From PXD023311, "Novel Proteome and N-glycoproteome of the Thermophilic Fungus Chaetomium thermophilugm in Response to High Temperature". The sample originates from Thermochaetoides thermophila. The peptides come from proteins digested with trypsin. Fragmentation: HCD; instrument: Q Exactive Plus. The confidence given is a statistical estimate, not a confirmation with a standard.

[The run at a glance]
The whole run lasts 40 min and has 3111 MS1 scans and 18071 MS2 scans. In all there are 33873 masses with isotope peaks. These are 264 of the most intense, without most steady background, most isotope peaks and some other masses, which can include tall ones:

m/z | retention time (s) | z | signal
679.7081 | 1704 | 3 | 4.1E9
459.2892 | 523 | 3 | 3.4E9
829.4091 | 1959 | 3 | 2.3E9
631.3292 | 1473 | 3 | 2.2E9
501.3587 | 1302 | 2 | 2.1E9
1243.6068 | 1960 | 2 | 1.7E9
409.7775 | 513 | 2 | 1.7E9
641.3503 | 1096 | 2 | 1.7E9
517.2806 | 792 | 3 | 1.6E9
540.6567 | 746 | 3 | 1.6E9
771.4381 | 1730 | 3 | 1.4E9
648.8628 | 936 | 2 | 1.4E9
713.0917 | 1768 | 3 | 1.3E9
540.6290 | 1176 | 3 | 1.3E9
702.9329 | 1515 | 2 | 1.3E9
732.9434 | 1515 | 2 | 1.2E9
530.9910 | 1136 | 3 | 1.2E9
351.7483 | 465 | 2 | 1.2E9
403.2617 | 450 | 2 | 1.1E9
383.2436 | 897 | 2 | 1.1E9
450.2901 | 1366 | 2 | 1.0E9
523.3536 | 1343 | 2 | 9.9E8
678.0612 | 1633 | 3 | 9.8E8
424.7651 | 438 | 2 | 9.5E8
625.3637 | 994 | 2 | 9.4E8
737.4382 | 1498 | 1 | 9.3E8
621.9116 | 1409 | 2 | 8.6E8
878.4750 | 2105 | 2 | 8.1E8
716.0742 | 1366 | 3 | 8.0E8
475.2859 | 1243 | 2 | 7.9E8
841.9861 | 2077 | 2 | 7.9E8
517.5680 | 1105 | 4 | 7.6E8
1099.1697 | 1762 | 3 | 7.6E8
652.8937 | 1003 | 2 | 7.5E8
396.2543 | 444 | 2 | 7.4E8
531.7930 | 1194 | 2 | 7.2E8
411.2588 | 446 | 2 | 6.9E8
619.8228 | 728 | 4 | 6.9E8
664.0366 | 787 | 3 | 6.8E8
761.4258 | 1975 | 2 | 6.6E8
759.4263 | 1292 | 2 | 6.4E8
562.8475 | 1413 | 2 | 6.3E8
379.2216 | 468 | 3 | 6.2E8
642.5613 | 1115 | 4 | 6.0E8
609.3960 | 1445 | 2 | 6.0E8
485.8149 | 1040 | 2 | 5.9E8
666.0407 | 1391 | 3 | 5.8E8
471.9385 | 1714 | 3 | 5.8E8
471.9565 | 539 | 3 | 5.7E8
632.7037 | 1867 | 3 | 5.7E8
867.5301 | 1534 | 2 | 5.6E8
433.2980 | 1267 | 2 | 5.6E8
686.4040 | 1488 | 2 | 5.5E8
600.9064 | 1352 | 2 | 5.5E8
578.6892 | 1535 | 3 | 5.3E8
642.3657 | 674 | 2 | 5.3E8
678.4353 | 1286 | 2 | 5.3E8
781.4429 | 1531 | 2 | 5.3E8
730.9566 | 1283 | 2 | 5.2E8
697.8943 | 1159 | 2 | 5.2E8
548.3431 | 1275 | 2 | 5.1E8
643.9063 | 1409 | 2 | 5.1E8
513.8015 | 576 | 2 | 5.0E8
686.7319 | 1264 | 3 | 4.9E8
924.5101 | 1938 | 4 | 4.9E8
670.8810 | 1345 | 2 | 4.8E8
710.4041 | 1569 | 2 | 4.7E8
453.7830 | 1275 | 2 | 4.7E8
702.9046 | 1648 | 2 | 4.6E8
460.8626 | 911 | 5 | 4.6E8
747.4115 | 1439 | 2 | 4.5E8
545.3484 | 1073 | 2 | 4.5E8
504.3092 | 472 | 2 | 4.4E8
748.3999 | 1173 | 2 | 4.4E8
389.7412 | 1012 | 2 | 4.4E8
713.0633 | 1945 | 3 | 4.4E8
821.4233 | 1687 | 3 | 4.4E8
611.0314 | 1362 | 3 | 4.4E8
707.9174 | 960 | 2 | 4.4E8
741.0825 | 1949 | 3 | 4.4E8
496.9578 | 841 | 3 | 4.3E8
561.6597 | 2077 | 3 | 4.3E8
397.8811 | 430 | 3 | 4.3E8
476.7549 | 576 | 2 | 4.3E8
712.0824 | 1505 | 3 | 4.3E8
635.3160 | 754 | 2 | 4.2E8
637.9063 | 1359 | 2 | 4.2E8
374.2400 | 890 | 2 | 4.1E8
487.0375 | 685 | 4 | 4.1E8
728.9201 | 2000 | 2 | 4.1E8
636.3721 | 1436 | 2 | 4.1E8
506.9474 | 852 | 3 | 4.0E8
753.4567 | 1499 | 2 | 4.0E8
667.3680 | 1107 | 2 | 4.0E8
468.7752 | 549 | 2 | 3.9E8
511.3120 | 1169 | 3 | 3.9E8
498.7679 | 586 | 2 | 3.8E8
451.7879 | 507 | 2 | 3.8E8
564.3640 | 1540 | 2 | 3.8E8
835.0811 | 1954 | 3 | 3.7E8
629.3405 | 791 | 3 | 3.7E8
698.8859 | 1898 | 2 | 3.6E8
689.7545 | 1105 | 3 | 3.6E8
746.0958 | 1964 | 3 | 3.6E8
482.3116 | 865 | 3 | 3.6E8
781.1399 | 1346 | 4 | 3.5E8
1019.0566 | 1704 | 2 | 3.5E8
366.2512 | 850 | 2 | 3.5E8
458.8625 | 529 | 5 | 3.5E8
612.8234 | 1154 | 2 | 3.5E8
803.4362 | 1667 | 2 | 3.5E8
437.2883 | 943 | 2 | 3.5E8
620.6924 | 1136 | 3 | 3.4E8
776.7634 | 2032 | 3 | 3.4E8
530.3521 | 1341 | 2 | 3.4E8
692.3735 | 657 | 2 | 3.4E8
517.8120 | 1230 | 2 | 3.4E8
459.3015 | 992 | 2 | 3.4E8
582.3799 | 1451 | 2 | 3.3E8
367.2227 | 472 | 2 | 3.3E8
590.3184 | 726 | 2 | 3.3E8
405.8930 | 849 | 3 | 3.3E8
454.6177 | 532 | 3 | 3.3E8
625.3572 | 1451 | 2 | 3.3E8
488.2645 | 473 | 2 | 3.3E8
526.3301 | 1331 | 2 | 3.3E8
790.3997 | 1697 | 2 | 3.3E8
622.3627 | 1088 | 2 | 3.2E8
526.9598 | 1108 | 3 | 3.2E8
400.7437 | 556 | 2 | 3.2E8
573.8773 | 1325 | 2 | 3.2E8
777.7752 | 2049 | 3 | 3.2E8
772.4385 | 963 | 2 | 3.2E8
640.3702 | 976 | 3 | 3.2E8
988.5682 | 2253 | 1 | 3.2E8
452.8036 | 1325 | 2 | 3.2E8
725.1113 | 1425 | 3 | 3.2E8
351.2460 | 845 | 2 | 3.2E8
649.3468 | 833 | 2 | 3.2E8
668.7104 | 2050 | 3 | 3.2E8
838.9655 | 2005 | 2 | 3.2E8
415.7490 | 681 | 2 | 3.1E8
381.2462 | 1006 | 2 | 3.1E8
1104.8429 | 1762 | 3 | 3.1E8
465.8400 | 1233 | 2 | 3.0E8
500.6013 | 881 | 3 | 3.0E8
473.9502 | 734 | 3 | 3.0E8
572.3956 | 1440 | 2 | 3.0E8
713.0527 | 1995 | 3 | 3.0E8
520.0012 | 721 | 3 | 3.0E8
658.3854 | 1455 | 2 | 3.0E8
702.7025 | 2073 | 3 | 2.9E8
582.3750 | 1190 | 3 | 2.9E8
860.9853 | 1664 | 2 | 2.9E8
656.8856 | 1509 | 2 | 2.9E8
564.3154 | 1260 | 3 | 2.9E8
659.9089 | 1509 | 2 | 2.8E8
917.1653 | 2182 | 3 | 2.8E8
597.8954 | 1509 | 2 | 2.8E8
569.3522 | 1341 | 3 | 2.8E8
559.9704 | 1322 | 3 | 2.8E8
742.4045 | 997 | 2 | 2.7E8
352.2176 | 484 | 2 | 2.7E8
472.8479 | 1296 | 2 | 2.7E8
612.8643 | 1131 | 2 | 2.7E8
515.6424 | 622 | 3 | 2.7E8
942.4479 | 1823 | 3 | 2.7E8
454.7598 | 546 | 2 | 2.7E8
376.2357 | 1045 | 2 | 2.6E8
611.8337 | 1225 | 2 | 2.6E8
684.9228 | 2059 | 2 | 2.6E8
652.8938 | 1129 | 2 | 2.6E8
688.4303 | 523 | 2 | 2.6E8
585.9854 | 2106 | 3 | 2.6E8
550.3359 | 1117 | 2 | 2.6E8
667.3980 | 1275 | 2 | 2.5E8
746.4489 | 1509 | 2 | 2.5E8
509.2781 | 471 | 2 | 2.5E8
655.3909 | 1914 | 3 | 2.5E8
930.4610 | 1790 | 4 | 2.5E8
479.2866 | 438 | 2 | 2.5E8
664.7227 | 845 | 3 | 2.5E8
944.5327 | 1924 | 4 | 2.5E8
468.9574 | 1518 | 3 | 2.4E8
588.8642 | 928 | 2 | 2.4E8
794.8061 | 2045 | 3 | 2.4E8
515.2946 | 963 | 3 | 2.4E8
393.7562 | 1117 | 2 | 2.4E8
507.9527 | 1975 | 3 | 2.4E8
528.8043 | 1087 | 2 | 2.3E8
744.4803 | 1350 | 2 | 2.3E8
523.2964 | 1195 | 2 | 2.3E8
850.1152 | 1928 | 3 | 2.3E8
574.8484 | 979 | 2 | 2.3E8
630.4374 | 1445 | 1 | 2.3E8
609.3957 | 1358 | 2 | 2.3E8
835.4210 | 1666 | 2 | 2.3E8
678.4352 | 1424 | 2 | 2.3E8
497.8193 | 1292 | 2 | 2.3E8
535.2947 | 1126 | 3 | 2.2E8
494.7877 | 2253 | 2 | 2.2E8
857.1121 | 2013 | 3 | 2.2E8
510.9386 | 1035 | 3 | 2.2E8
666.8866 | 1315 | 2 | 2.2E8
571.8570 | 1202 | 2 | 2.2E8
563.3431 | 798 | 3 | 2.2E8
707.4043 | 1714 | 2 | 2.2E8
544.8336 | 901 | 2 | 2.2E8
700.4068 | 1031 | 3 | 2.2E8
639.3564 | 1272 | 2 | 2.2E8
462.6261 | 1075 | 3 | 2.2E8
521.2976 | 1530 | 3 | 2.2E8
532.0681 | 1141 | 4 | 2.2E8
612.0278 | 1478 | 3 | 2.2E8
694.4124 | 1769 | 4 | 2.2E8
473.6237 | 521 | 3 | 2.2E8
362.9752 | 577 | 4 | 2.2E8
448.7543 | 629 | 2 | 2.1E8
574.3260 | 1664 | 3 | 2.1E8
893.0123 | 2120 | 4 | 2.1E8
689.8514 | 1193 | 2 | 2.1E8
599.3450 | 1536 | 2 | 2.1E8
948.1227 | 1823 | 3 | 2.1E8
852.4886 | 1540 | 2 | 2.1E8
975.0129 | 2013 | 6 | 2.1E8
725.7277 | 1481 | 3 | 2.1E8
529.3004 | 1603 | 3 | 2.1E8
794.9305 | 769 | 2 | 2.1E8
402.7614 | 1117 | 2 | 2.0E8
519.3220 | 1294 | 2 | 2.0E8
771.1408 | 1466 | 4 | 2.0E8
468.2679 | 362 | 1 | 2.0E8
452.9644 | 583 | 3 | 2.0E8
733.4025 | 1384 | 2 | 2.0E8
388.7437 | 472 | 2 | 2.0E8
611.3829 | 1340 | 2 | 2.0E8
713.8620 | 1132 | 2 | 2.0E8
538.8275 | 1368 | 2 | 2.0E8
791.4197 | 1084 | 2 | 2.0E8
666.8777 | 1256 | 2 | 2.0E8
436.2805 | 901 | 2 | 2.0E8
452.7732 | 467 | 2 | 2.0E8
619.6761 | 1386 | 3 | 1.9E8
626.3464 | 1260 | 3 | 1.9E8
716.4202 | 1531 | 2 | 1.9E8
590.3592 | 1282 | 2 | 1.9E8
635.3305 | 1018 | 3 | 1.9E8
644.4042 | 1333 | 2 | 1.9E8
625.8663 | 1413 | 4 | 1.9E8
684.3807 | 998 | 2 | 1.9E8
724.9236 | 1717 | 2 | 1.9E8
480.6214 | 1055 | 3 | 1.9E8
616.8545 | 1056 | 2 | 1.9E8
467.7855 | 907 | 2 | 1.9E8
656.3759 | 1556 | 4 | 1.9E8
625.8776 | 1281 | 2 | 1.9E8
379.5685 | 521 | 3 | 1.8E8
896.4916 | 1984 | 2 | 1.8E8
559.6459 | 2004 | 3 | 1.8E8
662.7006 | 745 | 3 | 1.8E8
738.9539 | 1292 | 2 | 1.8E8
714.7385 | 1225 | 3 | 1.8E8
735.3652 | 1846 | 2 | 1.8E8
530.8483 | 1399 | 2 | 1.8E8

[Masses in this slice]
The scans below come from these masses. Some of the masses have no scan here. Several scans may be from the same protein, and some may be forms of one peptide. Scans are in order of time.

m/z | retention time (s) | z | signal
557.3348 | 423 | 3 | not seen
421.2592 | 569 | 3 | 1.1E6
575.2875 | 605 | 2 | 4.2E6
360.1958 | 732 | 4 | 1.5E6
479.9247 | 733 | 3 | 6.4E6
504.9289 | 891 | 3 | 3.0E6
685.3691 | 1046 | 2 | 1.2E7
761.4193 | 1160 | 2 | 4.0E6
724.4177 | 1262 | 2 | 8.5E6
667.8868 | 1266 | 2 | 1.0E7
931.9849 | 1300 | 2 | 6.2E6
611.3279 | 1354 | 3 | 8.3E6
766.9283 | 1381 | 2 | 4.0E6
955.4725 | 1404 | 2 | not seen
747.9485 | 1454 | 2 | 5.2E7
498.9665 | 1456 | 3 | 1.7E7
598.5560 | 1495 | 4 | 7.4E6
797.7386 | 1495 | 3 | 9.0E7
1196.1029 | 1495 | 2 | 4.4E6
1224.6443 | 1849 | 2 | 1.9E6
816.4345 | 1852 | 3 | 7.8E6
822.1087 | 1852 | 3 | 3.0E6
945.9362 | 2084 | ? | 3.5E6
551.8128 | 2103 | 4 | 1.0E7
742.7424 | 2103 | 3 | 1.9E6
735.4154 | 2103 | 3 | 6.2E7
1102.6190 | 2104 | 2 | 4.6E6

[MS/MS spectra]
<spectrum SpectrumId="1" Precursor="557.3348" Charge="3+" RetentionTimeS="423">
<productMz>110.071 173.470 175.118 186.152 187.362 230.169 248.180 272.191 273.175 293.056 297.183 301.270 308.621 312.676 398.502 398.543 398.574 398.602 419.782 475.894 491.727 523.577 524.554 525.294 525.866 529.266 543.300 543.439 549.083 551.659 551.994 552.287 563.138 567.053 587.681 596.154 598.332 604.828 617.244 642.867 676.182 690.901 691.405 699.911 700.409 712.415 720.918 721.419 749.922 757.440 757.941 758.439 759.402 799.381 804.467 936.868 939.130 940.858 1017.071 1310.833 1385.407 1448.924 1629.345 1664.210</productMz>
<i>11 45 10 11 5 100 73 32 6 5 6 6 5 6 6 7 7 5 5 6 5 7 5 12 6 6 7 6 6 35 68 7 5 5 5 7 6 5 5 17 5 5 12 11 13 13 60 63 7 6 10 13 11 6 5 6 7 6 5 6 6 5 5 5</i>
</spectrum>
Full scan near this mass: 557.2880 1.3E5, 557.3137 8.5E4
Top candidate: none found

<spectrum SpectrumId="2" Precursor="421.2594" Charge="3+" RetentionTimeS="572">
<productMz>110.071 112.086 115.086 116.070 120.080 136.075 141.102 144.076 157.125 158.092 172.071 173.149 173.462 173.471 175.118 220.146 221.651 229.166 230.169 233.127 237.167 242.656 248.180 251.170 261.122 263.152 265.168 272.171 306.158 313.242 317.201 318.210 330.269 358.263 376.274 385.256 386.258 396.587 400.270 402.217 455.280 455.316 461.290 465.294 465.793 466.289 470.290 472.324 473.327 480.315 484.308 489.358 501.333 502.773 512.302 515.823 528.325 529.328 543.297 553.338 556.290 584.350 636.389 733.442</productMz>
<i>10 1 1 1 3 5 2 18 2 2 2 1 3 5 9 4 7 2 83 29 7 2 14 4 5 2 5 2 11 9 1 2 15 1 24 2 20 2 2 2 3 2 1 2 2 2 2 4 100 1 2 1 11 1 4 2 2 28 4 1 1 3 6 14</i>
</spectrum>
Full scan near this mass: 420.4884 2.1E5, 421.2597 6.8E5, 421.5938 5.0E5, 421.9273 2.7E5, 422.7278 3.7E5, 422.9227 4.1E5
Top candidate: (+229.16)-TPTPYPK(+229.16) - doubtful, 30%
Ion assignments: 376.274 y1; 473.327 y2; 237.167 y2²⁺; 636.389 y3; 733.442 y4; 358.263 y1-H2O; 455.316 y2-H2O; 400.270 a2; 136.075 Imm-Y; 230.169 cleaved tag

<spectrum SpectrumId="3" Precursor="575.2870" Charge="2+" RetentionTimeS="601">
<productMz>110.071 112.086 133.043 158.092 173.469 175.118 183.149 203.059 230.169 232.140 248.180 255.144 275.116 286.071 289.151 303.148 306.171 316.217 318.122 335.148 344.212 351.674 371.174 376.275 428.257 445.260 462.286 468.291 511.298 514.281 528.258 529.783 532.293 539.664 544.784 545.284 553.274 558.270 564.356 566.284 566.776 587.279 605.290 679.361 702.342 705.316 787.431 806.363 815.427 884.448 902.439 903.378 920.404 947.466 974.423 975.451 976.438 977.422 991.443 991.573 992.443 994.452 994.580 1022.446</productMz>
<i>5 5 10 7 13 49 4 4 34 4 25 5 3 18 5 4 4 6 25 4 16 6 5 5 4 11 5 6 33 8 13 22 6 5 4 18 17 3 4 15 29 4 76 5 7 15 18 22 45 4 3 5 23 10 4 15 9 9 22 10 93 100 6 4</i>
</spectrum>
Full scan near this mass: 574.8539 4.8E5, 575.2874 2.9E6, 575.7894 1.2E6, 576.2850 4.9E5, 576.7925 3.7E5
Top candidate: (+229.16)-NTC(+57.02)PIC(+57.02)R - tentative, 60%; alternatively (+229.16)-NTC(+57.02)PLC(+57.02)R - doubtful, 35%
Mass alone cannot separate the I and L versions.
Ion assignments for the leading candidate: 175.118 y1; 335.148 y2; 545.284 y4; 705.316 y5; 806.363 y6; 344.212 b1; 445.260 b2; 605.290 b3; 702.342 b4; 815.427 b5; 975.451 b6; 158.092 y1-NH3; 318.122 y2-NH3; 528.258 y4-NH3; 587.279 b3-H2O; 316.217 a1; 787.431 a5; 947.466 a6; 566.284 precursor-H2O²⁺; 566.776 precursor-NH3²⁺; 371.174 int(C(+57.02)PI); 112.086 Imm-R-NH3; 133.043 Imm-C(cam); 230.169 cleaved tag

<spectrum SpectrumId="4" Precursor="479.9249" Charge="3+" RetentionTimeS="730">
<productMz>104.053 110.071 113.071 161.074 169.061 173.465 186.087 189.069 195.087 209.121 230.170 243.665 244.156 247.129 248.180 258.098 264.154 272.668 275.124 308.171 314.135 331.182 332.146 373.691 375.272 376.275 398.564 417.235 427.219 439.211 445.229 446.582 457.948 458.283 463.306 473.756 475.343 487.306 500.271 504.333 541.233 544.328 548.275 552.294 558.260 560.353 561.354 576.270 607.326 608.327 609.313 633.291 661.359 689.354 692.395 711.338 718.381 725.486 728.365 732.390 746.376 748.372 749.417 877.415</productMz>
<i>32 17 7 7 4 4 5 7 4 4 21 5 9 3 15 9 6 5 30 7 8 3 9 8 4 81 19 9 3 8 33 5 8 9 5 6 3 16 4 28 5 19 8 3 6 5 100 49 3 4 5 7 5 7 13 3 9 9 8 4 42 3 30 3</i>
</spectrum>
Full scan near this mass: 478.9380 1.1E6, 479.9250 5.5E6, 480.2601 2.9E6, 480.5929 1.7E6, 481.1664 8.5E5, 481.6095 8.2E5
Top candidate: HHGIMIGMGQK(+229.16) - confident, 99%
Ion assignments: 376.275 y1; 504.333 y2; 561.354 y3; 692.395 y4; 749.417 y5; 275.124 b2; 332.146 b3; 445.229 b4; 576.270 b5; 689.354 b6; 746.376 b7; 373.691 b7²⁺; 877.415 b8; 439.211 b8²⁺; 487.306 y2-NH3; 244.156 y2-NH3²⁺; 544.328 y3-NH3; 272.668 y3-NH3²⁺; 732.390 y5-NH3; 314.135 b3-H2O; 427.219 b4-H2O; 558.260 b5-H2O; 728.365 b7-H2O; 247.129 a2; 417.235 a4; 548.275 a5; 661.359 a6; 718.381 a7; 161.074 int(GM-CO); 186.087 int(GQ); 189.069 int(GM); 195.087 int(HG); 308.171 int(HGI); 104.053 Imm-M; 110.071 Imm-H; 230.170 cleaved tag

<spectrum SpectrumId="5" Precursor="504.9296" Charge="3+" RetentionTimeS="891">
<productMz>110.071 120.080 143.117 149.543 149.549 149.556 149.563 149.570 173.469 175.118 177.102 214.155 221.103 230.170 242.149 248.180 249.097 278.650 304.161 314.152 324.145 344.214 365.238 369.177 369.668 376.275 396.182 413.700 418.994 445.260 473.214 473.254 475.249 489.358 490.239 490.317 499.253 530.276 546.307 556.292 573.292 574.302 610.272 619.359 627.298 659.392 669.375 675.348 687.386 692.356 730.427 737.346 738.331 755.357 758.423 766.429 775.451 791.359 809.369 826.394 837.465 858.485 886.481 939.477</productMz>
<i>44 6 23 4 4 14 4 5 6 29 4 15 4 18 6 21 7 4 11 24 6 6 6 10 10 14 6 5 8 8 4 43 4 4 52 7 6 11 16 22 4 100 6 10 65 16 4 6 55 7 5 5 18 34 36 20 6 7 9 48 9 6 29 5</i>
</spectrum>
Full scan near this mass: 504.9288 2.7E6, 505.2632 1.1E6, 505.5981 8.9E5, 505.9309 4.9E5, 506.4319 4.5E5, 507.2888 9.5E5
Top candidate: (+229.16)-GGETLAQHWER - confident, 99%
Ion assignments: 175.118 y1; 304.161 y2; 490.239 y3; 627.298 y4; 314.152 y4²⁺; 755.357 y5; 826.394 y6; 413.700 y6²⁺; 939.477 y7; 344.214 b2; 473.254 b3; 574.302 b4; 687.386 b5; 758.423 b6; 886.481 b7; 473.214 y3-NH3; 610.272 y4-NH3; 737.346 y5-H2O; 738.331 y5-NH3; 369.177 y5-H2O²⁺; 369.668 y5-NH3²⁺; 809.369 y6-NH3; 556.292 b4-H2O; 669.375 b5-H2O; 445.260 a3; 546.307 a4; 659.392 a5; 730.427 a6; 858.485 a7; 499.253 precursor-NH3³⁺; 324.145 int(HW); 110.071 Imm-H; 230.170 cleaved tag

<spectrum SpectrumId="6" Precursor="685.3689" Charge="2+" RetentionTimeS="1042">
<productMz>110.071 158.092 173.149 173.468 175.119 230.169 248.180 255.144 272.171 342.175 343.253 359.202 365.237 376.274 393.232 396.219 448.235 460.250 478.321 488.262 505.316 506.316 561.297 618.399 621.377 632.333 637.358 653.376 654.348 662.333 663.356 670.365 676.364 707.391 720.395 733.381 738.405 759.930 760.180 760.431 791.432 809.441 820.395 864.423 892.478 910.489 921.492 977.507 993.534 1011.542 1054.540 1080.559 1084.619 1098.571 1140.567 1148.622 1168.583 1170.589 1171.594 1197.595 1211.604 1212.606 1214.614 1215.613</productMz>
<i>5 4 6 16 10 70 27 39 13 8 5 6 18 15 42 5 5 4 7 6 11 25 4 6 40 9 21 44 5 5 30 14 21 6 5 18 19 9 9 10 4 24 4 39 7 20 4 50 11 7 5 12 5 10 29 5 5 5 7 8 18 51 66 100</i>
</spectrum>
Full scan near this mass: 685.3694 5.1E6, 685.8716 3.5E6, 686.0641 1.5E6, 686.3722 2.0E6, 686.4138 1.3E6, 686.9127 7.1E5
Top candidate: (+229.16)-YIMTATTSPR - confident, 99%
Ion assignments: 175.119 y1; 272.171 y2; 359.202 y3; 460.250 y4; 561.297 y5; 632.333 y6; 733.381 y7; 864.423 y8; 977.507 y9; 393.232 b1; 506.316 b2; 637.358 b3; 738.405 b4; 809.441 b5; 910.489 b6; 1011.542 b7; 1098.571 b8; 158.092 y1-NH3; 255.144 y2-NH3; 342.175 y3-NH3; 720.395 b4-H2O; 791.432 b5-H2O; 892.478 b6-H2O; 993.534 b7-H2O; 1080.559 b8-H2O; 365.237 a1; 478.321 a2; 676.364 precursor-H2O²⁺; 230.169 cleaved tag

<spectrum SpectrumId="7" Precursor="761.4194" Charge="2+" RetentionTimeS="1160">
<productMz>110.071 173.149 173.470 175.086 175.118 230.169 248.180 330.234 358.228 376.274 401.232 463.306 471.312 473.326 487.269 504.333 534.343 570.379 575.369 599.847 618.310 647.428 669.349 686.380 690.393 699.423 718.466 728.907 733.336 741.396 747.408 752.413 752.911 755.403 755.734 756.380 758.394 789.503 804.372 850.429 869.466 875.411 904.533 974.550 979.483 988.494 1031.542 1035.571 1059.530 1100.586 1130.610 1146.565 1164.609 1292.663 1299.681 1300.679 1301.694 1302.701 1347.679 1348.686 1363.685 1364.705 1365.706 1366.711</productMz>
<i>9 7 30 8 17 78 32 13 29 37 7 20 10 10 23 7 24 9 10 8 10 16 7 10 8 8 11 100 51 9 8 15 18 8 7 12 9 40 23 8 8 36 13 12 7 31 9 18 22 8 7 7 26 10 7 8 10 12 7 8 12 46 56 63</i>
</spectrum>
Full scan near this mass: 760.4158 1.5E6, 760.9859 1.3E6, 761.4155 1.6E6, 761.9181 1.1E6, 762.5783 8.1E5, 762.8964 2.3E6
Top candidate: (+229.16)-QEMDAALASK(+229.16) - confident, 99%
Ion assignments: 376.274 y1; 463.306 y2; 534.343 y3; 647.428 y4; 718.466 y5; 789.503 y6; 904.533 y7; 1035.571 y8; 1164.609 y9; 358.228 b1; 487.269 b2; 618.310 b3; 733.336 b4; 804.372 b5; 875.411 b6; 988.494 b7; 1059.530 b8; 1146.565 b9; 330.234 a1; 1031.542 a8; 752.413 precursor-H2O²⁺; 752.911 precursor-NH3²⁺; 230.169 cleaved tag

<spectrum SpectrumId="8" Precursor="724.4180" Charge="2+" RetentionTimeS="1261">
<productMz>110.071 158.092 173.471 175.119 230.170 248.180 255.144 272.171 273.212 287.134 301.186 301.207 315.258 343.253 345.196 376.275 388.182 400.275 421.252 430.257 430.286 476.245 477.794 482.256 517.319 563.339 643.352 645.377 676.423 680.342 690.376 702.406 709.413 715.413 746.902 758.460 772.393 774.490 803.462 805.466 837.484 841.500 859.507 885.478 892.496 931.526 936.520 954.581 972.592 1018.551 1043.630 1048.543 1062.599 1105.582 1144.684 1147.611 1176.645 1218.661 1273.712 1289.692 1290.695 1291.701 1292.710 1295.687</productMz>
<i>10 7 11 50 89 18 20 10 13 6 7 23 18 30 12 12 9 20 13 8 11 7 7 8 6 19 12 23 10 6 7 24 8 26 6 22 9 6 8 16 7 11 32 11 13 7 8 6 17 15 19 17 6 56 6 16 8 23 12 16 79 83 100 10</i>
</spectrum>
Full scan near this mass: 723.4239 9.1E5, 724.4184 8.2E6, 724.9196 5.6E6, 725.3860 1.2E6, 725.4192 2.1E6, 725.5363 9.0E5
Top candidate: (+229.16)-LSSQLTLATER - confident, 99%
Ion assignments: 175.119 y1; 476.245 y4; 690.376 y6; 803.462 y7; 931.526 y8; 1018.551 y9; 1105.582 y10; 343.253 b1; 430.286 b2; 517.319 b3; 645.377 b4; 758.460 b5; 859.507 b6; 972.592 b7; 1043.630 b8; 1144.684 b9; 1273.712 b10; 158.092 y1-NH3; 287.134 y2-NH3; 388.182 y3-NH3; 841.500 b6-H2O; 954.581 b7-H2O; 315.258 a1; 715.413 precursor-H2O²⁺; 230.170 cleaved tag
Likely co-fragmented peptide: (+229.16)-AVYIESIGNPR, charge 2, m/z 724.41; its peaks: 272.171 y2; 400.275 b2; 563.339 b3; 643.352 y6; 676.423 b4; 772.393 y7; 805.466 b5; 885.478 y8; 892.496 b6; 1048.543 y9; 1062.599 b8; 1147.611 y10; 1176.645 b9

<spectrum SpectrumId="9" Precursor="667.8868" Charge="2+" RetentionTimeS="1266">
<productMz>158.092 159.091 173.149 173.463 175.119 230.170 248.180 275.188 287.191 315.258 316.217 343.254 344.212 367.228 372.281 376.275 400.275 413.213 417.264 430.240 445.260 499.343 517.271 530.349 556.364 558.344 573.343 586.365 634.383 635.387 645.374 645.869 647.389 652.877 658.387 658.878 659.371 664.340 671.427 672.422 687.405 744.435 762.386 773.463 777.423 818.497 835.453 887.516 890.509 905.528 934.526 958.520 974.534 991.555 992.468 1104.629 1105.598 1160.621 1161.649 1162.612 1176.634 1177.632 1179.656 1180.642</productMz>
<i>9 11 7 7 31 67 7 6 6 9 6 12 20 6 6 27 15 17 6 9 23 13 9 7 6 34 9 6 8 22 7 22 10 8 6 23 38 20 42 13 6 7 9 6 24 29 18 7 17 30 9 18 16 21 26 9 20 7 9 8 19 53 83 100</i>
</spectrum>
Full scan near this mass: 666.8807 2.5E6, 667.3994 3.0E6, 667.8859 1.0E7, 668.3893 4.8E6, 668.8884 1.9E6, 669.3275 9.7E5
Top candidate: (+229.16)-NTIIFSPTGR - confident, 99%
Ion assignments: 175.119 y1; 430.240 y4; 517.271 y5; 664.340 y6; 777.423 y7; 890.509 y8; 991.555 y9; 344.212 b1; 445.260 b2; 558.344 b3; 671.427 b4; 818.497 b5; 905.528 b6; 158.092 y1-NH3; 413.213 y4-NH3; 974.534 y9-NH3; 887.516 b6-H2O; 316.217 a1; 417.264 a2; 530.349 a3; 658.878 precursor-H2O²⁺; 659.371 precursor-NH3²⁺; 230.170 cleaved tag
Likely co-fragmented peptide: (+229.16)-GLVGMGVDK(+229.16), charge 2, m/z 667.40; its peaks: 376.275 y1; 400.275 b2; 499.343 b3; 556.364 b4; 647.389 y4; 687.405 b5; 835.453 y6; 934.526 y7; 958.520 b8

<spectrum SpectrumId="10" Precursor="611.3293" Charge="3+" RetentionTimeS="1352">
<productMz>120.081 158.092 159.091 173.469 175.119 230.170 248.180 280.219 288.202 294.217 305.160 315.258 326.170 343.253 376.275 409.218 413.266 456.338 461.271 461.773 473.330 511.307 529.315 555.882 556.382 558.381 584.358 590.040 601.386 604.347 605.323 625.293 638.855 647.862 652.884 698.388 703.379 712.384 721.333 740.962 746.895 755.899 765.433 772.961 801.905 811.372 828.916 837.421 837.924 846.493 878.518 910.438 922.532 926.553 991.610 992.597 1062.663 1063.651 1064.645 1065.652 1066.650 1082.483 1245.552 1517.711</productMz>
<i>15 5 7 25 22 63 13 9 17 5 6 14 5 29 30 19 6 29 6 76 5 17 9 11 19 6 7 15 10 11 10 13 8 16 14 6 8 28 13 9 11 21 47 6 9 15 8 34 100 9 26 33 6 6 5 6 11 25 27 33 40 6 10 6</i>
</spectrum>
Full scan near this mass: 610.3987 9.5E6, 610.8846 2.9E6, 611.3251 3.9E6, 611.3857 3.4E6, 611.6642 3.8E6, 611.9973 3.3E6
Top candidate: (+229.16)-K(+229.16)YGDVWSESFR - confident, 99%
Ion assignments: 175.119 y1; 409.218 y3; 625.293 y5; 811.372 y6; 910.438 y7; 1082.483 y9; 1245.552 y10; 294.217 b1²⁺; 922.532 b4; 461.773 b4²⁺; 511.307 b5²⁺; 604.347 b6²⁺; 647.862 b7²⁺; 712.384 b8²⁺; 755.899 b9²⁺; 158.092 y1-NH3; 305.160 y2-NH3; 638.855 b7-H2O²⁺; 703.379 b8-H2O²⁺; 746.895 b9-H2O²⁺; 605.323 precursor-H2O³⁺; 120.081 Imm-F; 159.091 Imm-W; 230.170 cleaved tag

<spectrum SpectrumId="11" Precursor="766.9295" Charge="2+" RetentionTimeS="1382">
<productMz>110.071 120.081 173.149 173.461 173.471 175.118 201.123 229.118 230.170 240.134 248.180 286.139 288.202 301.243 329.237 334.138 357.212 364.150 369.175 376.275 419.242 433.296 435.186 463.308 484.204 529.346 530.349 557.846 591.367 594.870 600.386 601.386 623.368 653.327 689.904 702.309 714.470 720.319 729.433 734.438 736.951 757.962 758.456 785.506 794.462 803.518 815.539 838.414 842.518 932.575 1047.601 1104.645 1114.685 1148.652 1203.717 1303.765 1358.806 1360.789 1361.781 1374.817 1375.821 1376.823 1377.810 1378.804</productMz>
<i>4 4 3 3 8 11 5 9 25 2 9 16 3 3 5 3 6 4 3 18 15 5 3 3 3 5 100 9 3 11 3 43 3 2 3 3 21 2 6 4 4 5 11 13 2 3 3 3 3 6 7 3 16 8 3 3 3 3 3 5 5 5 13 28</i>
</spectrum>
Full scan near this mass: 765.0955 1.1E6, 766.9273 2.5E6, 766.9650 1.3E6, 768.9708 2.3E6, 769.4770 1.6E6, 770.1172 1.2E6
Top candidate: VEGVTDFALAPGK(+229.16) - confident, 99%
Ion assignments: 376.275 y1; 433.296 y2; 530.349 y3; 601.386 y4; 714.470 y5; 785.506 y6; 932.575 y7; 1047.601 y8; 1148.652 y9; 229.118 b2; 286.139 b3; 201.123 a2; 334.138 int(DFA); 364.150 int(TDF); 435.186 int(TDFA); 120.081 Imm-F; 230.170 cleaved tag

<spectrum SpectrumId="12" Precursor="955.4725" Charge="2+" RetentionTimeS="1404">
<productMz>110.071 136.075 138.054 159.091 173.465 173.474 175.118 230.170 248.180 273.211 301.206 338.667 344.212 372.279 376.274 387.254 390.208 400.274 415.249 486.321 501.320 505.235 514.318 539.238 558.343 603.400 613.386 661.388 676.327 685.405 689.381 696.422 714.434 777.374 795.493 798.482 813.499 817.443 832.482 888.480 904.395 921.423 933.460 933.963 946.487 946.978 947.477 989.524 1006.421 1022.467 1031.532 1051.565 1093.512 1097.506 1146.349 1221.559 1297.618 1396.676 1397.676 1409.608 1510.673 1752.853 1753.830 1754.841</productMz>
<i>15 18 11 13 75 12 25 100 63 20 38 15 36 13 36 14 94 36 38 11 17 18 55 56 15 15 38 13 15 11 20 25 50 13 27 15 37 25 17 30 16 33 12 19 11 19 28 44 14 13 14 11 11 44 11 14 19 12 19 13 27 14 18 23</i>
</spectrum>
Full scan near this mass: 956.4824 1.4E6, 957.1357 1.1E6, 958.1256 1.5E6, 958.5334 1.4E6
Top candidate: (+229.16)-AVTGMQATPGLDFC(+57.02)GR - confident, 99%
Ion assignments: 175.118 y1; 539.238 y4; 921.423 y8; 1022.467 y9; 1093.512 y10; 1221.559 y11; 1510.673 y14; 301.206 b1; 400.274 b2; 501.320 b3; 558.343 b4; 689.381 b5; 817.443 b6; 888.480 b7; 989.524 b8; 904.395 y8-NH3; 273.211 a1; 372.279 a2; 661.388 a5; 230.170 cleaved tag

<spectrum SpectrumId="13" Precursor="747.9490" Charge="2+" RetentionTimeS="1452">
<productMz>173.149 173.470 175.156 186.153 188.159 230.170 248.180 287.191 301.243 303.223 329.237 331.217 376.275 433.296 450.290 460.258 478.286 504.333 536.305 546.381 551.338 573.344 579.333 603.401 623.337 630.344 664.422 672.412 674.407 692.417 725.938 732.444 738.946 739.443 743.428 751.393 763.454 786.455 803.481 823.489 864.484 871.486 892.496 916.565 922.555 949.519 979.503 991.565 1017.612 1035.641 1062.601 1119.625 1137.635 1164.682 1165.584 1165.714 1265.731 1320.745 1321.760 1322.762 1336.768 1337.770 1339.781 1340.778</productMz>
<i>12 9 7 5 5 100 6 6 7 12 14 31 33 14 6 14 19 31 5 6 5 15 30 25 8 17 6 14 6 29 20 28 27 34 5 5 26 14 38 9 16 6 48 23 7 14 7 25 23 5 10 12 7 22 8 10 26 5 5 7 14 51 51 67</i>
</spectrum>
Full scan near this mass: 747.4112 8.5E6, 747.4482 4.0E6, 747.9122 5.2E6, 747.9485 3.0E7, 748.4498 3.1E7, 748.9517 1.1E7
Top candidate: (+229.16)-TFTLAEVQK(+229.16) - confident, 99%
Ion assignments: 376.275 y1; 504.333 y2; 603.401 y3; 732.444 y4; 803.481 y5; 916.565 y6; 1017.612 y7; 1164.682 y8; 331.217 b1; 478.286 b2; 579.333 b3; 692.417 b4; 763.454 b5; 892.496 b6; 991.565 b7; 1119.625 b8; 786.455 y5-NH3; 674.407 b4-H2O; 303.223 a1; 450.290 a2; 551.338 a3; 664.422 a4; 738.946 precursor-H2O²⁺; 739.443 precursor-NH3²⁺; 230.170 cleaved tag
Likely co-fragmented peptide: (+229.16)-VWDLQSC(+57.02)K(+229.16), charge 2, m/z 747.41; its peaks: 536.305 y2; 623.337 y3; 630.344 b3; 743.428 b4; 751.393 y4; 864.484 y5; 871.486 b5; 979.503 y6; 1165.584 y7

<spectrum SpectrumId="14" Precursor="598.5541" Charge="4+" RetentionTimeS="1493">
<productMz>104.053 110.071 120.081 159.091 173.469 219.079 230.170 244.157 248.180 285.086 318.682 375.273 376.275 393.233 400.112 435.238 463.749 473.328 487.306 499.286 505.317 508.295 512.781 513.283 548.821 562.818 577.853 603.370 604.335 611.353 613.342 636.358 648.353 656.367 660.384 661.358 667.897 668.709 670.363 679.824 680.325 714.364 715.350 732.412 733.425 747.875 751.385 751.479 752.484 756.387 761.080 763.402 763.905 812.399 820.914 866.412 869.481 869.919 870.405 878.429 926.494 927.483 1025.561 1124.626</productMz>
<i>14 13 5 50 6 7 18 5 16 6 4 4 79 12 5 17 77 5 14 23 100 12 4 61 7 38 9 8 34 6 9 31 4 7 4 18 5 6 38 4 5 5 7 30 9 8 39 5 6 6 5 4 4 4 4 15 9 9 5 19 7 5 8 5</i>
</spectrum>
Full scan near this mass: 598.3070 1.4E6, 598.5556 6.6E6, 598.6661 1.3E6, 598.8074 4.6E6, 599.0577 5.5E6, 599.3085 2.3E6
Top candidate: (+229.16)-YPIEHGVVTNWDDMEK(+229.16) - confident, 99%
Ion assignments: 376.275 y1; 505.317 y2; 636.358 y3; 318.682 y3²⁺; 751.385 y4; 866.412 y5; 393.233 b1; 603.370 b3; 732.412 b4; 435.238 b5²⁺; 926.494 b6; 463.749 b6²⁺; 1025.561 b7; 513.283 b7²⁺; 1124.626 b8; 562.818 b8²⁺; 613.342 b9²⁺; 670.363 b10²⁺; 763.402 b11²⁺; 820.914 b12²⁺; 878.429 b13²⁺; 487.306 y2-H2O; 244.157 y2-H2O²⁺; 604.335 b9-H2O²⁺; 661.358 b10-H2O²⁺; 812.399 b12-NH3²⁺; 869.919 b13-NH3²⁺; 104.053 Imm-M; 110.071 Imm-H; 159.091 Imm-W; 230.170 cleaved tag; 763.905 b11²⁺ iso1

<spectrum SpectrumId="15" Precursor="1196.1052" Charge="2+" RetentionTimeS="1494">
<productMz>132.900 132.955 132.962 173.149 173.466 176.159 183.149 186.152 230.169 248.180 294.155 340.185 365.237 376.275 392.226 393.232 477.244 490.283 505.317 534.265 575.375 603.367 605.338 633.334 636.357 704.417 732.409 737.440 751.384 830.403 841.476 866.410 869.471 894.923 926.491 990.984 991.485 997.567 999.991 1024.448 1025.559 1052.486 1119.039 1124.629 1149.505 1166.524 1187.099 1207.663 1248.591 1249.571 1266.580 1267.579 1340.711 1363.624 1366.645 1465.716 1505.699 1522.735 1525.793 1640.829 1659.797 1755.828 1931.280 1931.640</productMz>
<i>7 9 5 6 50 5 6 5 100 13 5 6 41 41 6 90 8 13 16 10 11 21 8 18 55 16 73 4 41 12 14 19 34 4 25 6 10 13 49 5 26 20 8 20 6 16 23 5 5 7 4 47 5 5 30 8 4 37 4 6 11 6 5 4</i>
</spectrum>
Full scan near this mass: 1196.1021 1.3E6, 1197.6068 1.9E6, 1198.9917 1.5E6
Same neutral mass as scan 14, at another charge and at about the same time. The peaks in common include scan 14's b6, b7, b8, y1, y2, y3, y4 and y5.
Top candidate: (+229.16)-YPIEHGVVTNWDDMEK(+229.16) - confident, 99%
Ion assignments: 376.275 y1; 505.317 y2; 636.357 y3; 751.384 y4; 866.410 y5; 1052.486 y6; 1166.524 y7; 1267.579 y8; 1366.645 y9; 1465.716 y10; 1522.735 y11; 1659.797 y12; 830.403 y12²⁺; 894.923 y13²⁺; 999.991 y15²⁺; 393.232 b1; 490.283 b2; 603.367 b3; 732.409 b4; 869.471 b5; 926.491 b6; 1025.559 b7; 1124.629 b8; 1525.793 b11; 1640.829 b12; 1149.505 y7-NH3; 1249.571 y8-H2O; 1505.699 y11-NH3; 990.984 y15-H2O²⁺; 991.485 y15-NH3²⁺; 1207.663 b9-H2O; 365.237 a1; 575.375 a3; 704.417 a4; 841.476 a5; 997.567 a7; 1187.099 precursor-H2O²⁺; 294.155 int(HGV); 340.185 int(PIE); 477.244 int(PIEH); 534.265 int(PIEHG); 633.334 int(PIEHGV); 230.169 cleaved tag

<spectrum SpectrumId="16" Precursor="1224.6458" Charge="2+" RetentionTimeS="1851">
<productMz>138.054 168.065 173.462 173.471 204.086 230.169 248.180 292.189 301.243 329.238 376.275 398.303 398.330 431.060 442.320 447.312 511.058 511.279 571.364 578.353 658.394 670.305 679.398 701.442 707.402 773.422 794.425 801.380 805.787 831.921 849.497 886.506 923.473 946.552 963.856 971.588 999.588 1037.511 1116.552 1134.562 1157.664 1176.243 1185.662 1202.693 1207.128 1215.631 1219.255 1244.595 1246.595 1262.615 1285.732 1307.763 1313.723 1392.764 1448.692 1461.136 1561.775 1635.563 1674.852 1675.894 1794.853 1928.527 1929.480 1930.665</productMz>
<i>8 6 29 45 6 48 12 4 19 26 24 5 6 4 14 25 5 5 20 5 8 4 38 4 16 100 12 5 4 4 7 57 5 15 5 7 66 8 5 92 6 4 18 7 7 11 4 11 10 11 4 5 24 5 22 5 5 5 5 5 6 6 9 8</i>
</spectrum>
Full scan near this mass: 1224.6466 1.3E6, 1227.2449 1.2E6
Top candidate: (+229.16)-VLESDIIWQPNEDTMAK(+229.16) as its M+1 isotope - confident, 99%
Ion assignments: 376.275 y1; 447.312 y2; 578.353 y3; 679.398 y4; 794.425 y5; 923.473 y6; 1037.511 y7; 1134.562 y8; 1262.615 y9; 1448.692 y10; 1561.775 y11; 1674.852 y12; 329.238 b1; 442.320 b2; 571.364 b3; 658.394 b4; 773.422 b5; 886.506 b6; 999.588 b7; 1185.662 b8; 1313.723 b9; 1116.552 y8-H2O; 1392.764 b10-H2O; 301.243 a1; 971.588 a7; 1157.664 a8; 1285.732 a9; 1215.631 precursor-NH3²⁺; 230.169 cleaved tag

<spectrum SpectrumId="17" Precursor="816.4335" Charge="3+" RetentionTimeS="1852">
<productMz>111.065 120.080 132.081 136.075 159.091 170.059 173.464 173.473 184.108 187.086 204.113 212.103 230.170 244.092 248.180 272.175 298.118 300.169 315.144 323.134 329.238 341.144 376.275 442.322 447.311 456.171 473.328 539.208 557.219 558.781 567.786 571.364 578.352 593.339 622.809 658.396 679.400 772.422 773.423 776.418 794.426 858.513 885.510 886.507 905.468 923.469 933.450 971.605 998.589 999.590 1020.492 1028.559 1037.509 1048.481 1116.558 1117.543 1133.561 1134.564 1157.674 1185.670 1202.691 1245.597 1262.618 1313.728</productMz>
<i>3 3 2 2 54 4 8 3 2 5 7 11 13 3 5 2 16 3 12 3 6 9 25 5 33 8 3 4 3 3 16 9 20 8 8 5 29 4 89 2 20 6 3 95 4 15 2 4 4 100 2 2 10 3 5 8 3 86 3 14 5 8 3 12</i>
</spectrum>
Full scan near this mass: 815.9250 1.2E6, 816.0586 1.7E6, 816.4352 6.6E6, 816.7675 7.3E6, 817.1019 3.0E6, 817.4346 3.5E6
Top candidate: (+229.16)-VLESDIIWQPNEDTMAK(+229.16) - confident, 99%
Ion assignments: 376.275 y1; 447.311 y2; 578.352 y3; 679.400 y4; 794.426 y5; 923.469 y6; 1037.509 y7; 1134.564 y8; 567.786 y8²⁺; 1262.618 y9; 329.238 b1; 442.322 b2; 571.364 b3; 658.396 b4; 773.423 b5; 886.507 b6; 999.590 b7; 1185.670 b8; 1313.728 b9; 776.418 y5-H2O; 1020.492 y7-NH3; 1116.558 y8-H2O; 1117.543 y8-NH3; 558.781 y8-H2O²⁺; 1245.597 y9-NH3; 622.809 y9-H2O²⁺; 858.513 a6; 1157.674 a8; 184.108 int(PN-CO); 212.103 int(PN); 244.092 int(NE); 272.175 int(IW-CO); 300.169 int(IW); 315.144 int(WQ); 323.134 int(PNE-H2O); 341.144 int(PNE); 456.171 int(PNED); 557.219 int(PNEDT); 159.091 Imm-W; 230.170 cleaved tag

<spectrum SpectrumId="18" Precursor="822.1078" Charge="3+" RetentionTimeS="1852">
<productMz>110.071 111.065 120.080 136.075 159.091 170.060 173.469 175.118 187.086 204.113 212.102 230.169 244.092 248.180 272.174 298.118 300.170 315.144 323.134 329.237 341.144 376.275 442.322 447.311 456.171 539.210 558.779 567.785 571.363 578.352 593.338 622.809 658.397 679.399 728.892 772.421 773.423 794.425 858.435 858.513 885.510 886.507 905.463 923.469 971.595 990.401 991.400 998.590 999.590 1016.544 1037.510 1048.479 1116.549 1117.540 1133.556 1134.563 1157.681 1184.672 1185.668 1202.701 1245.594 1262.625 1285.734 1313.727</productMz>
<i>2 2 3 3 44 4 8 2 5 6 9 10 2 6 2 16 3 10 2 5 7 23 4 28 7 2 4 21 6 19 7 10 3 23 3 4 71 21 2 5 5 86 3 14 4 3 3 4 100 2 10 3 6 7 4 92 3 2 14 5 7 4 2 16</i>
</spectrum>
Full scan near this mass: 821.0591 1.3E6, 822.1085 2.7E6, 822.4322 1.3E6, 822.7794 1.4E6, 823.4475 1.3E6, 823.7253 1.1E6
Top candidate: (+229.16)-VLESDIIW(+15.99)QPNEDTMAK(+229.16) as its M+1 isotope - fairly confident, 90%
Ion assignments: 376.275 y1; 447.311 y2; 578.352 y3; 679.399 y4; 794.425 y5; 923.469 y6; 1037.510 y7; 1134.563 y8; 567.785 y8²⁺; 1262.625 y9; 329.237 b1; 442.322 b2; 571.363 b3; 658.397 b4; 773.423 b5; 886.507 b6; 999.590 b7; 905.463 y6-H2O; 1116.549 y8-H2O; 1117.540 y8-NH3; 558.779 y8-H2O²⁺; 1245.594 y9-NH3; 622.809 y9-H2O²⁺; 858.513 a6; 971.595 a7; 212.102 int(PN); 244.092 int(NE); 323.134 int(PNE-H2O); 341.144 int(PNE); 456.171 int(PNED); 159.091 Imm-W; 230.169 cleaved tag

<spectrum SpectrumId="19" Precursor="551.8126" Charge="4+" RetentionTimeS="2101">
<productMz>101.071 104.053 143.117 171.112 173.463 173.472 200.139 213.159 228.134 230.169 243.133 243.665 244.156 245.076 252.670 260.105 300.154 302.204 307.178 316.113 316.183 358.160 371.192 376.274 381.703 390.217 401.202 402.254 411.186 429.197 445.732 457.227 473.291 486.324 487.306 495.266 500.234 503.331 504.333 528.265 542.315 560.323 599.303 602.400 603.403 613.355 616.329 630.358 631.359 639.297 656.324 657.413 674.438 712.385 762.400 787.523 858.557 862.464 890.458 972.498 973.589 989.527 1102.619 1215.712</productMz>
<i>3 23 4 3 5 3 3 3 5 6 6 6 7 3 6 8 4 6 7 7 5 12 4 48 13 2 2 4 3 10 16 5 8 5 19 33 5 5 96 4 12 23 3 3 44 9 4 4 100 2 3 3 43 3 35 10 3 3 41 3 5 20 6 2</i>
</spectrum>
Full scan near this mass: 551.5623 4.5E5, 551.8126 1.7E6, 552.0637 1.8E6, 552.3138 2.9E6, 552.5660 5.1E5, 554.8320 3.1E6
Top candidate: (+229.16)-TAASAMQVLEDALAVQK(+229.16) - confident, 99%
Ion assignments: 376.274 y1; 504.333 y2; 252.670 y2²⁺; 603.403 y3; 302.204 y3²⁺; 674.438 y4; 787.523 y5; 858.557 y6; 973.589 y7; 1215.712 y9; 402.254 b2; 473.291 b3; 560.323 b4; 631.359 b5; 762.400 b6; 890.458 b7; 989.527 b8; 1102.619 b9; 486.324 y2-H2O; 244.156 y2-NH3²⁺; 657.413 y4-NH3; 542.315 b4-H2O; 613.355 b5-H2O; 972.498 b8-NH3; 862.464 a7; 143.117 int(AV-CO); 171.112 int(AV); 200.139 int(QV-CO); 213.159 int(VL); 228.134 int(QV); 243.133 int(LE); 245.076 int(ED); 260.105 int(MQ); 300.154 int(DAL); 316.113 int(EDA); 358.160 int(LED); 371.192 int(DALA); 429.197 int(LEDA); 457.227 int(VLED); 101.071 Imm-Q; 104.053 Imm-M; 230.169 cleaved tag

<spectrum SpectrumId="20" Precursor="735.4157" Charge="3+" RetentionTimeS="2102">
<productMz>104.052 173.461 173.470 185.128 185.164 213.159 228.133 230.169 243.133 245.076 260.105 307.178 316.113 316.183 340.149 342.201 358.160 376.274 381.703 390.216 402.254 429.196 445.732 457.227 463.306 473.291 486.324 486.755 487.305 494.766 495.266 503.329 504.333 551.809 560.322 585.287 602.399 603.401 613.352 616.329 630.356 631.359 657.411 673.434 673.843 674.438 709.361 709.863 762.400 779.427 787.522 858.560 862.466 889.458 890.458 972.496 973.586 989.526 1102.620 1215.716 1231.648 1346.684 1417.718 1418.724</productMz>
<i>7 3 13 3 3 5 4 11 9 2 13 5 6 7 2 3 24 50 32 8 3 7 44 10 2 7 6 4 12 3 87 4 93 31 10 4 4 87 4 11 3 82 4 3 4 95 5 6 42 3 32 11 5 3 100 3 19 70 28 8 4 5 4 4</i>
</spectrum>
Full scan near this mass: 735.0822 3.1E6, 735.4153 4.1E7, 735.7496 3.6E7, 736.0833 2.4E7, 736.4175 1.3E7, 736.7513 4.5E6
The same neutral mass as scan 19, at another charge and at about the same time. Recurring here: scan 19's y1, y2, y3, y4, y5, y6, y7 and y9.
Top candidate: (+229.16)-TAASAMQVLEDALAVQK(+229.16) - confident, 99%
Ion assignments: 376.274 y1; 504.333 y2; 603.401 y3; 674.438 y4; 787.522 y5; 858.560 y6; 973.586 y7; 1215.716 y9; 402.254 b2; 473.291 b3; 560.322 b4; 631.359 b5; 762.400 b6; 890.458 b7; 989.526 b8; 1102.620 b9; 1231.648 b10; 1346.684 b11; 1417.718 b12; 486.324 y2-H2O; 657.411 y4-NH3; 613.352 b5-H2O; 972.496 b8-NH3; 862.466 a7; 185.128 int(AL); 185.164 int(VL-CO); 213.159 int(VL); 228.133 int(QV); 243.133 int(LE); 245.076 int(ED); 260.105 int(MQ); 316.113 int(EDA); 340.149 int(LED-H2O); 342.201 int(VLE); 358.160 int(LED); 429.196 int(LEDA); 457.227 int(VLED); 104.052 Imm-M; 230.169 cleaved tag; 1418.724 b12 iso1

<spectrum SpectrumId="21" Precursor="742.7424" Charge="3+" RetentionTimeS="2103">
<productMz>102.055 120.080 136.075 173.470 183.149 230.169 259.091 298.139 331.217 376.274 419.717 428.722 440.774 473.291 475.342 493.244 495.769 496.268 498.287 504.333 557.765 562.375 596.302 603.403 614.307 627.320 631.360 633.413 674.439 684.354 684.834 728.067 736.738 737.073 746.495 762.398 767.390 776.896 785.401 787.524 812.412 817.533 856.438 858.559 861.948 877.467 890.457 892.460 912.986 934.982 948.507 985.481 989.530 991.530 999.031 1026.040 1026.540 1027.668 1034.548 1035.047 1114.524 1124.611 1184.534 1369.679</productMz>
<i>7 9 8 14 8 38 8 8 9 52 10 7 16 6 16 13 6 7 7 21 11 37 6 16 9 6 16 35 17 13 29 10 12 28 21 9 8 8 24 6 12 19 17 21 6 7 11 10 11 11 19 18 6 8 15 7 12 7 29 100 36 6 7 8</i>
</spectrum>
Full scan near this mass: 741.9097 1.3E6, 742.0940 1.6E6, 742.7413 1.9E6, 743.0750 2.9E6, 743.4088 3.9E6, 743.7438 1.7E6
Compared with scan 20, this peptide measures about 21.98 Da heavier. Shared peaks include scan 20's b7, b8, y1, y2, y3, y4, y5 and y6.
Top candidate: (+229.16)-TAASAMQVLEDALAVQK(+229.16) plus a sodium ion in place of a proton (+21.982 Da), site not determined - fairly confident, 90%
Ion assignments: 376.274 y1; 504.333 y2; 603.403 y3; 674.439 y4; 787.524 y5; 858.559 y6; 498.287 y7²⁺; 1124.611 y8; 877.467 y14²⁺; 912.986 y15²⁺; 948.507 y16²⁺; 331.217 b1; 473.291 b3; 631.360 b5; 762.398 b6; 890.457 b7; 989.530 b8; 736.738 precursor-H2O³⁺; 737.073 precursor-NH3³⁺; 102.055 Imm-E; 230.169 cleaved tag

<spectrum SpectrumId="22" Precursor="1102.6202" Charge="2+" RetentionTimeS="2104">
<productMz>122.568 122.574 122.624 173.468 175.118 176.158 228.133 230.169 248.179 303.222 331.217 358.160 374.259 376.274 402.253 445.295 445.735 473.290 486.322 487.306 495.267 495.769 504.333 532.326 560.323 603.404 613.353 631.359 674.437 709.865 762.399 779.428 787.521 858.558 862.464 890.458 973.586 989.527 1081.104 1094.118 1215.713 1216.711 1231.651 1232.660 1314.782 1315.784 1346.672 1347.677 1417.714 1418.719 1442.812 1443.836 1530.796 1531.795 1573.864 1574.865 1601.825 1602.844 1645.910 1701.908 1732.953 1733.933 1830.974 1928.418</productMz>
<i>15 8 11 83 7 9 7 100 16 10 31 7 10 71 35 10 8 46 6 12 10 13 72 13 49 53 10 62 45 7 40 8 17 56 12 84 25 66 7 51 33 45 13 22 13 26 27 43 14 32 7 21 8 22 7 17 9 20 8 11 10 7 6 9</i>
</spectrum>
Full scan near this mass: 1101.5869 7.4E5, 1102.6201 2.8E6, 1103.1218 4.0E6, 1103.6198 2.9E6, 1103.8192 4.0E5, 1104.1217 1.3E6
The same neutral mass as scan 20, in a different charge state and at about the same time. Recurring here: that scan's y1, y2, y3, y4, y5, y6, y7 and y9.
Top candidate: (+229.16)-TAASAMQVLEDALAVQK(+229.16) - confident, 99%
Ion assignments: 376.274 y1; 504.333 y2; 603.404 y3; 674.437 y4; 787.521 y5; 858.558 y6; 973.586 y7; 1215.713 y9; 1314.782 y10; 1573.864 y12; 331.217 b1; 402.253 b2; 473.290 b3; 560.323 b4; 631.359 b5; 762.399 b6; 890.458 b7; 989.527 b8; 1231.651 b10; 1346.672 b11; 1417.714 b12; 1530.796 b13; 1601.825 b14; 486.322 y2-H2O; 487.306 y2-NH3; 613.353 b5-H2O; 303.222 a1; 374.259 a2; 445.295 a3; 532.326 a4; 862.464 a7; 228.133 int(QV); 358.160 int(LED); 230.169 cleaved tag; 1216.711 y9 iso1; 1347.677 b11 iso1

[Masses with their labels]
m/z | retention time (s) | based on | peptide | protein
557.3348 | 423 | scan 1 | no label | -
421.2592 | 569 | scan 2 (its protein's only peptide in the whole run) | (+229.16)-TPTPYPK(+229.16) (only a guess) | Uncharacterized protein (G0S2W0), if the peptide is right (rests on one peptide)
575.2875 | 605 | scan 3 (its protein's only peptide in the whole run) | (+229.16)-NTC(+57.02)PIC(+57.02)R (I or L uncertain) | RING-type E3 ubiquitin transferase (G0S8I3) (rests on one peptide)
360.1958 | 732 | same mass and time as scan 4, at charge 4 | HHGIMIGMGQK(+229.16) | Actin (G0SE15)
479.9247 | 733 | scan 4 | HHGIMIGMGQK(+229.16) | Actin (G0SE15)
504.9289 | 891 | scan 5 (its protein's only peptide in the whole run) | (+229.16)-GGETLAQHWER | Uncharacterized protein (G0S2V2) (rests on one peptide)
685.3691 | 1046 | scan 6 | (+229.16)-YIMTATTSPR | Eukaryotic translation initiation factor 2A (G0S2J1)
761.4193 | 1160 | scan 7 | (+229.16)-QEMDAALASK(+229.16) | MLP1
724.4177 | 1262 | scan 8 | (+229.16)-LSSQLTLATER | MLP1
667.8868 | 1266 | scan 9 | (+229.16)-NTIIFSPTGR | Eukaryotic translation initiation factor 2A (G0S2J1)
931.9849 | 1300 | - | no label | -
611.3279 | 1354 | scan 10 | (+229.16)-K(+229.16)YGDVWSESFR | 3-methyl-2-oxobutanoate hydroxymethyltransferase (G0SA12)
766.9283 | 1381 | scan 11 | VEGVTDFALAPGK(+229.16) | Eukaryotic translation initiation factor 2A (G0S2J1)
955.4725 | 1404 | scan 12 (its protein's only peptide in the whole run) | (+229.16)-AVTGMQATPGLDFC(+57.02)GR | Enoyl reductase (ER) domain-containing protein (G0S4U7) (rests on one peptide)
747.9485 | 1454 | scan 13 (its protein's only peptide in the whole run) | (+229.16)-TFTLAEVQK(+229.16) | Ceramide very long chain fatty acid hydroxylase (G0RYJ8) (rests on one peptide)
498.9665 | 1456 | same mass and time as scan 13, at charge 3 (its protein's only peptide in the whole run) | (+229.16)-TFTLAEVQK(+229.16) | Ceramide very long chain fatty acid hydroxylase (G0RYJ8) (rests on one peptide)
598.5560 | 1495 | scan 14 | (+229.16)-YPIEHGVVTNWDDMEK(+229.16) | Actin (G0SE15)
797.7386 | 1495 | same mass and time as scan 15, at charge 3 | (+229.16)-YPIEHGVVTNWDDMEK(+229.16) | Actin (G0SE15)
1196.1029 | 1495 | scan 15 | (+229.16)-YPIEHGVVTNWDDMEK(+229.16) | Actin (G0SE15)
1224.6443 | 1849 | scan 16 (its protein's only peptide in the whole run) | (+229.16)-VLESDIIWQPNEDTMAK(+229.16) as its M+1 isotope | Transcriptional regulatory protein (G0S6W3) (rests on one peptide)
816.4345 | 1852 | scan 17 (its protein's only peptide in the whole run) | (+229.16)-VLESDIIWQPNEDTMAK(+229.16) | Transcriptional regulatory protein (G0S6W3) (rests on one peptide)
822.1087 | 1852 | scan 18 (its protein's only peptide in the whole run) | (+229.16)-VLESDIIW(+15.99)QPNEDTMAK(+229.16) as its M+1 isotope | Transcriptional regulatory protein (G0S6W3) (rests on one peptide)
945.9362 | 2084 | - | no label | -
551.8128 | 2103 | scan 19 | (+229.16)-TAASAMQVLEDALAVQK(+229.16) | 3-methyl-2-oxobutanoate hydroxymethyltransferase (G0SA12)
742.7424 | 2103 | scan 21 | (+229.16)-TAASAMQVLEDALAVQK(+229.16) + a sodium ion in place of a proton (+21.982 Da) (site open) | 3-methyl-2-oxobutanoate hydroxymethyltransferase (G0SA12)
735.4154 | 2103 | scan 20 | (+229.16)-TAASAMQVLEDALAVQK(+229.16) | 3-methyl-2-oxobutanoate hydroxymethyltransferase (G0SA12)
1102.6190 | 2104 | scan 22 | (+229.16)-TAASAMQVLEDALAVQK(+229.16) | 3-methyl-2-oxobutanoate hydroxymethyltransferase (G0SA12)

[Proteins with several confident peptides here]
- Scans 4, 14 and 15: 2 peptides of Actin (CTHT_0062070, G0SE15, Chaetomium thermophilum). These scans cover residues 40-50 and 69-84 of its 375 residues.
- Scans 6, 9 and 11: 3 peptides of Eukaryotic translation initiation factor 2A (CTHT_0017410, G0S2J1, Chaetomium thermophilum). These scans cover residues 171-183, 319-328 and 373-382 of its 677 residues.
- Scans 7 and 8: 2 peptides of Protein MLP1 homolog (MLP1, G0SA56, Chaetomium thermophilum). These scans cover residues 726-736 and 1014-1023 of its 2085 residues.
- Scans 10, 19, 20, 21 and 22: 2 peptides of 3-methyl-2-oxobutanoate hydroxymethyltransferase (CTHT_0040620, G0SA12, Chaetomium thermophilum). These scans cover residues 138-154 and 216-226 of its 264 residues.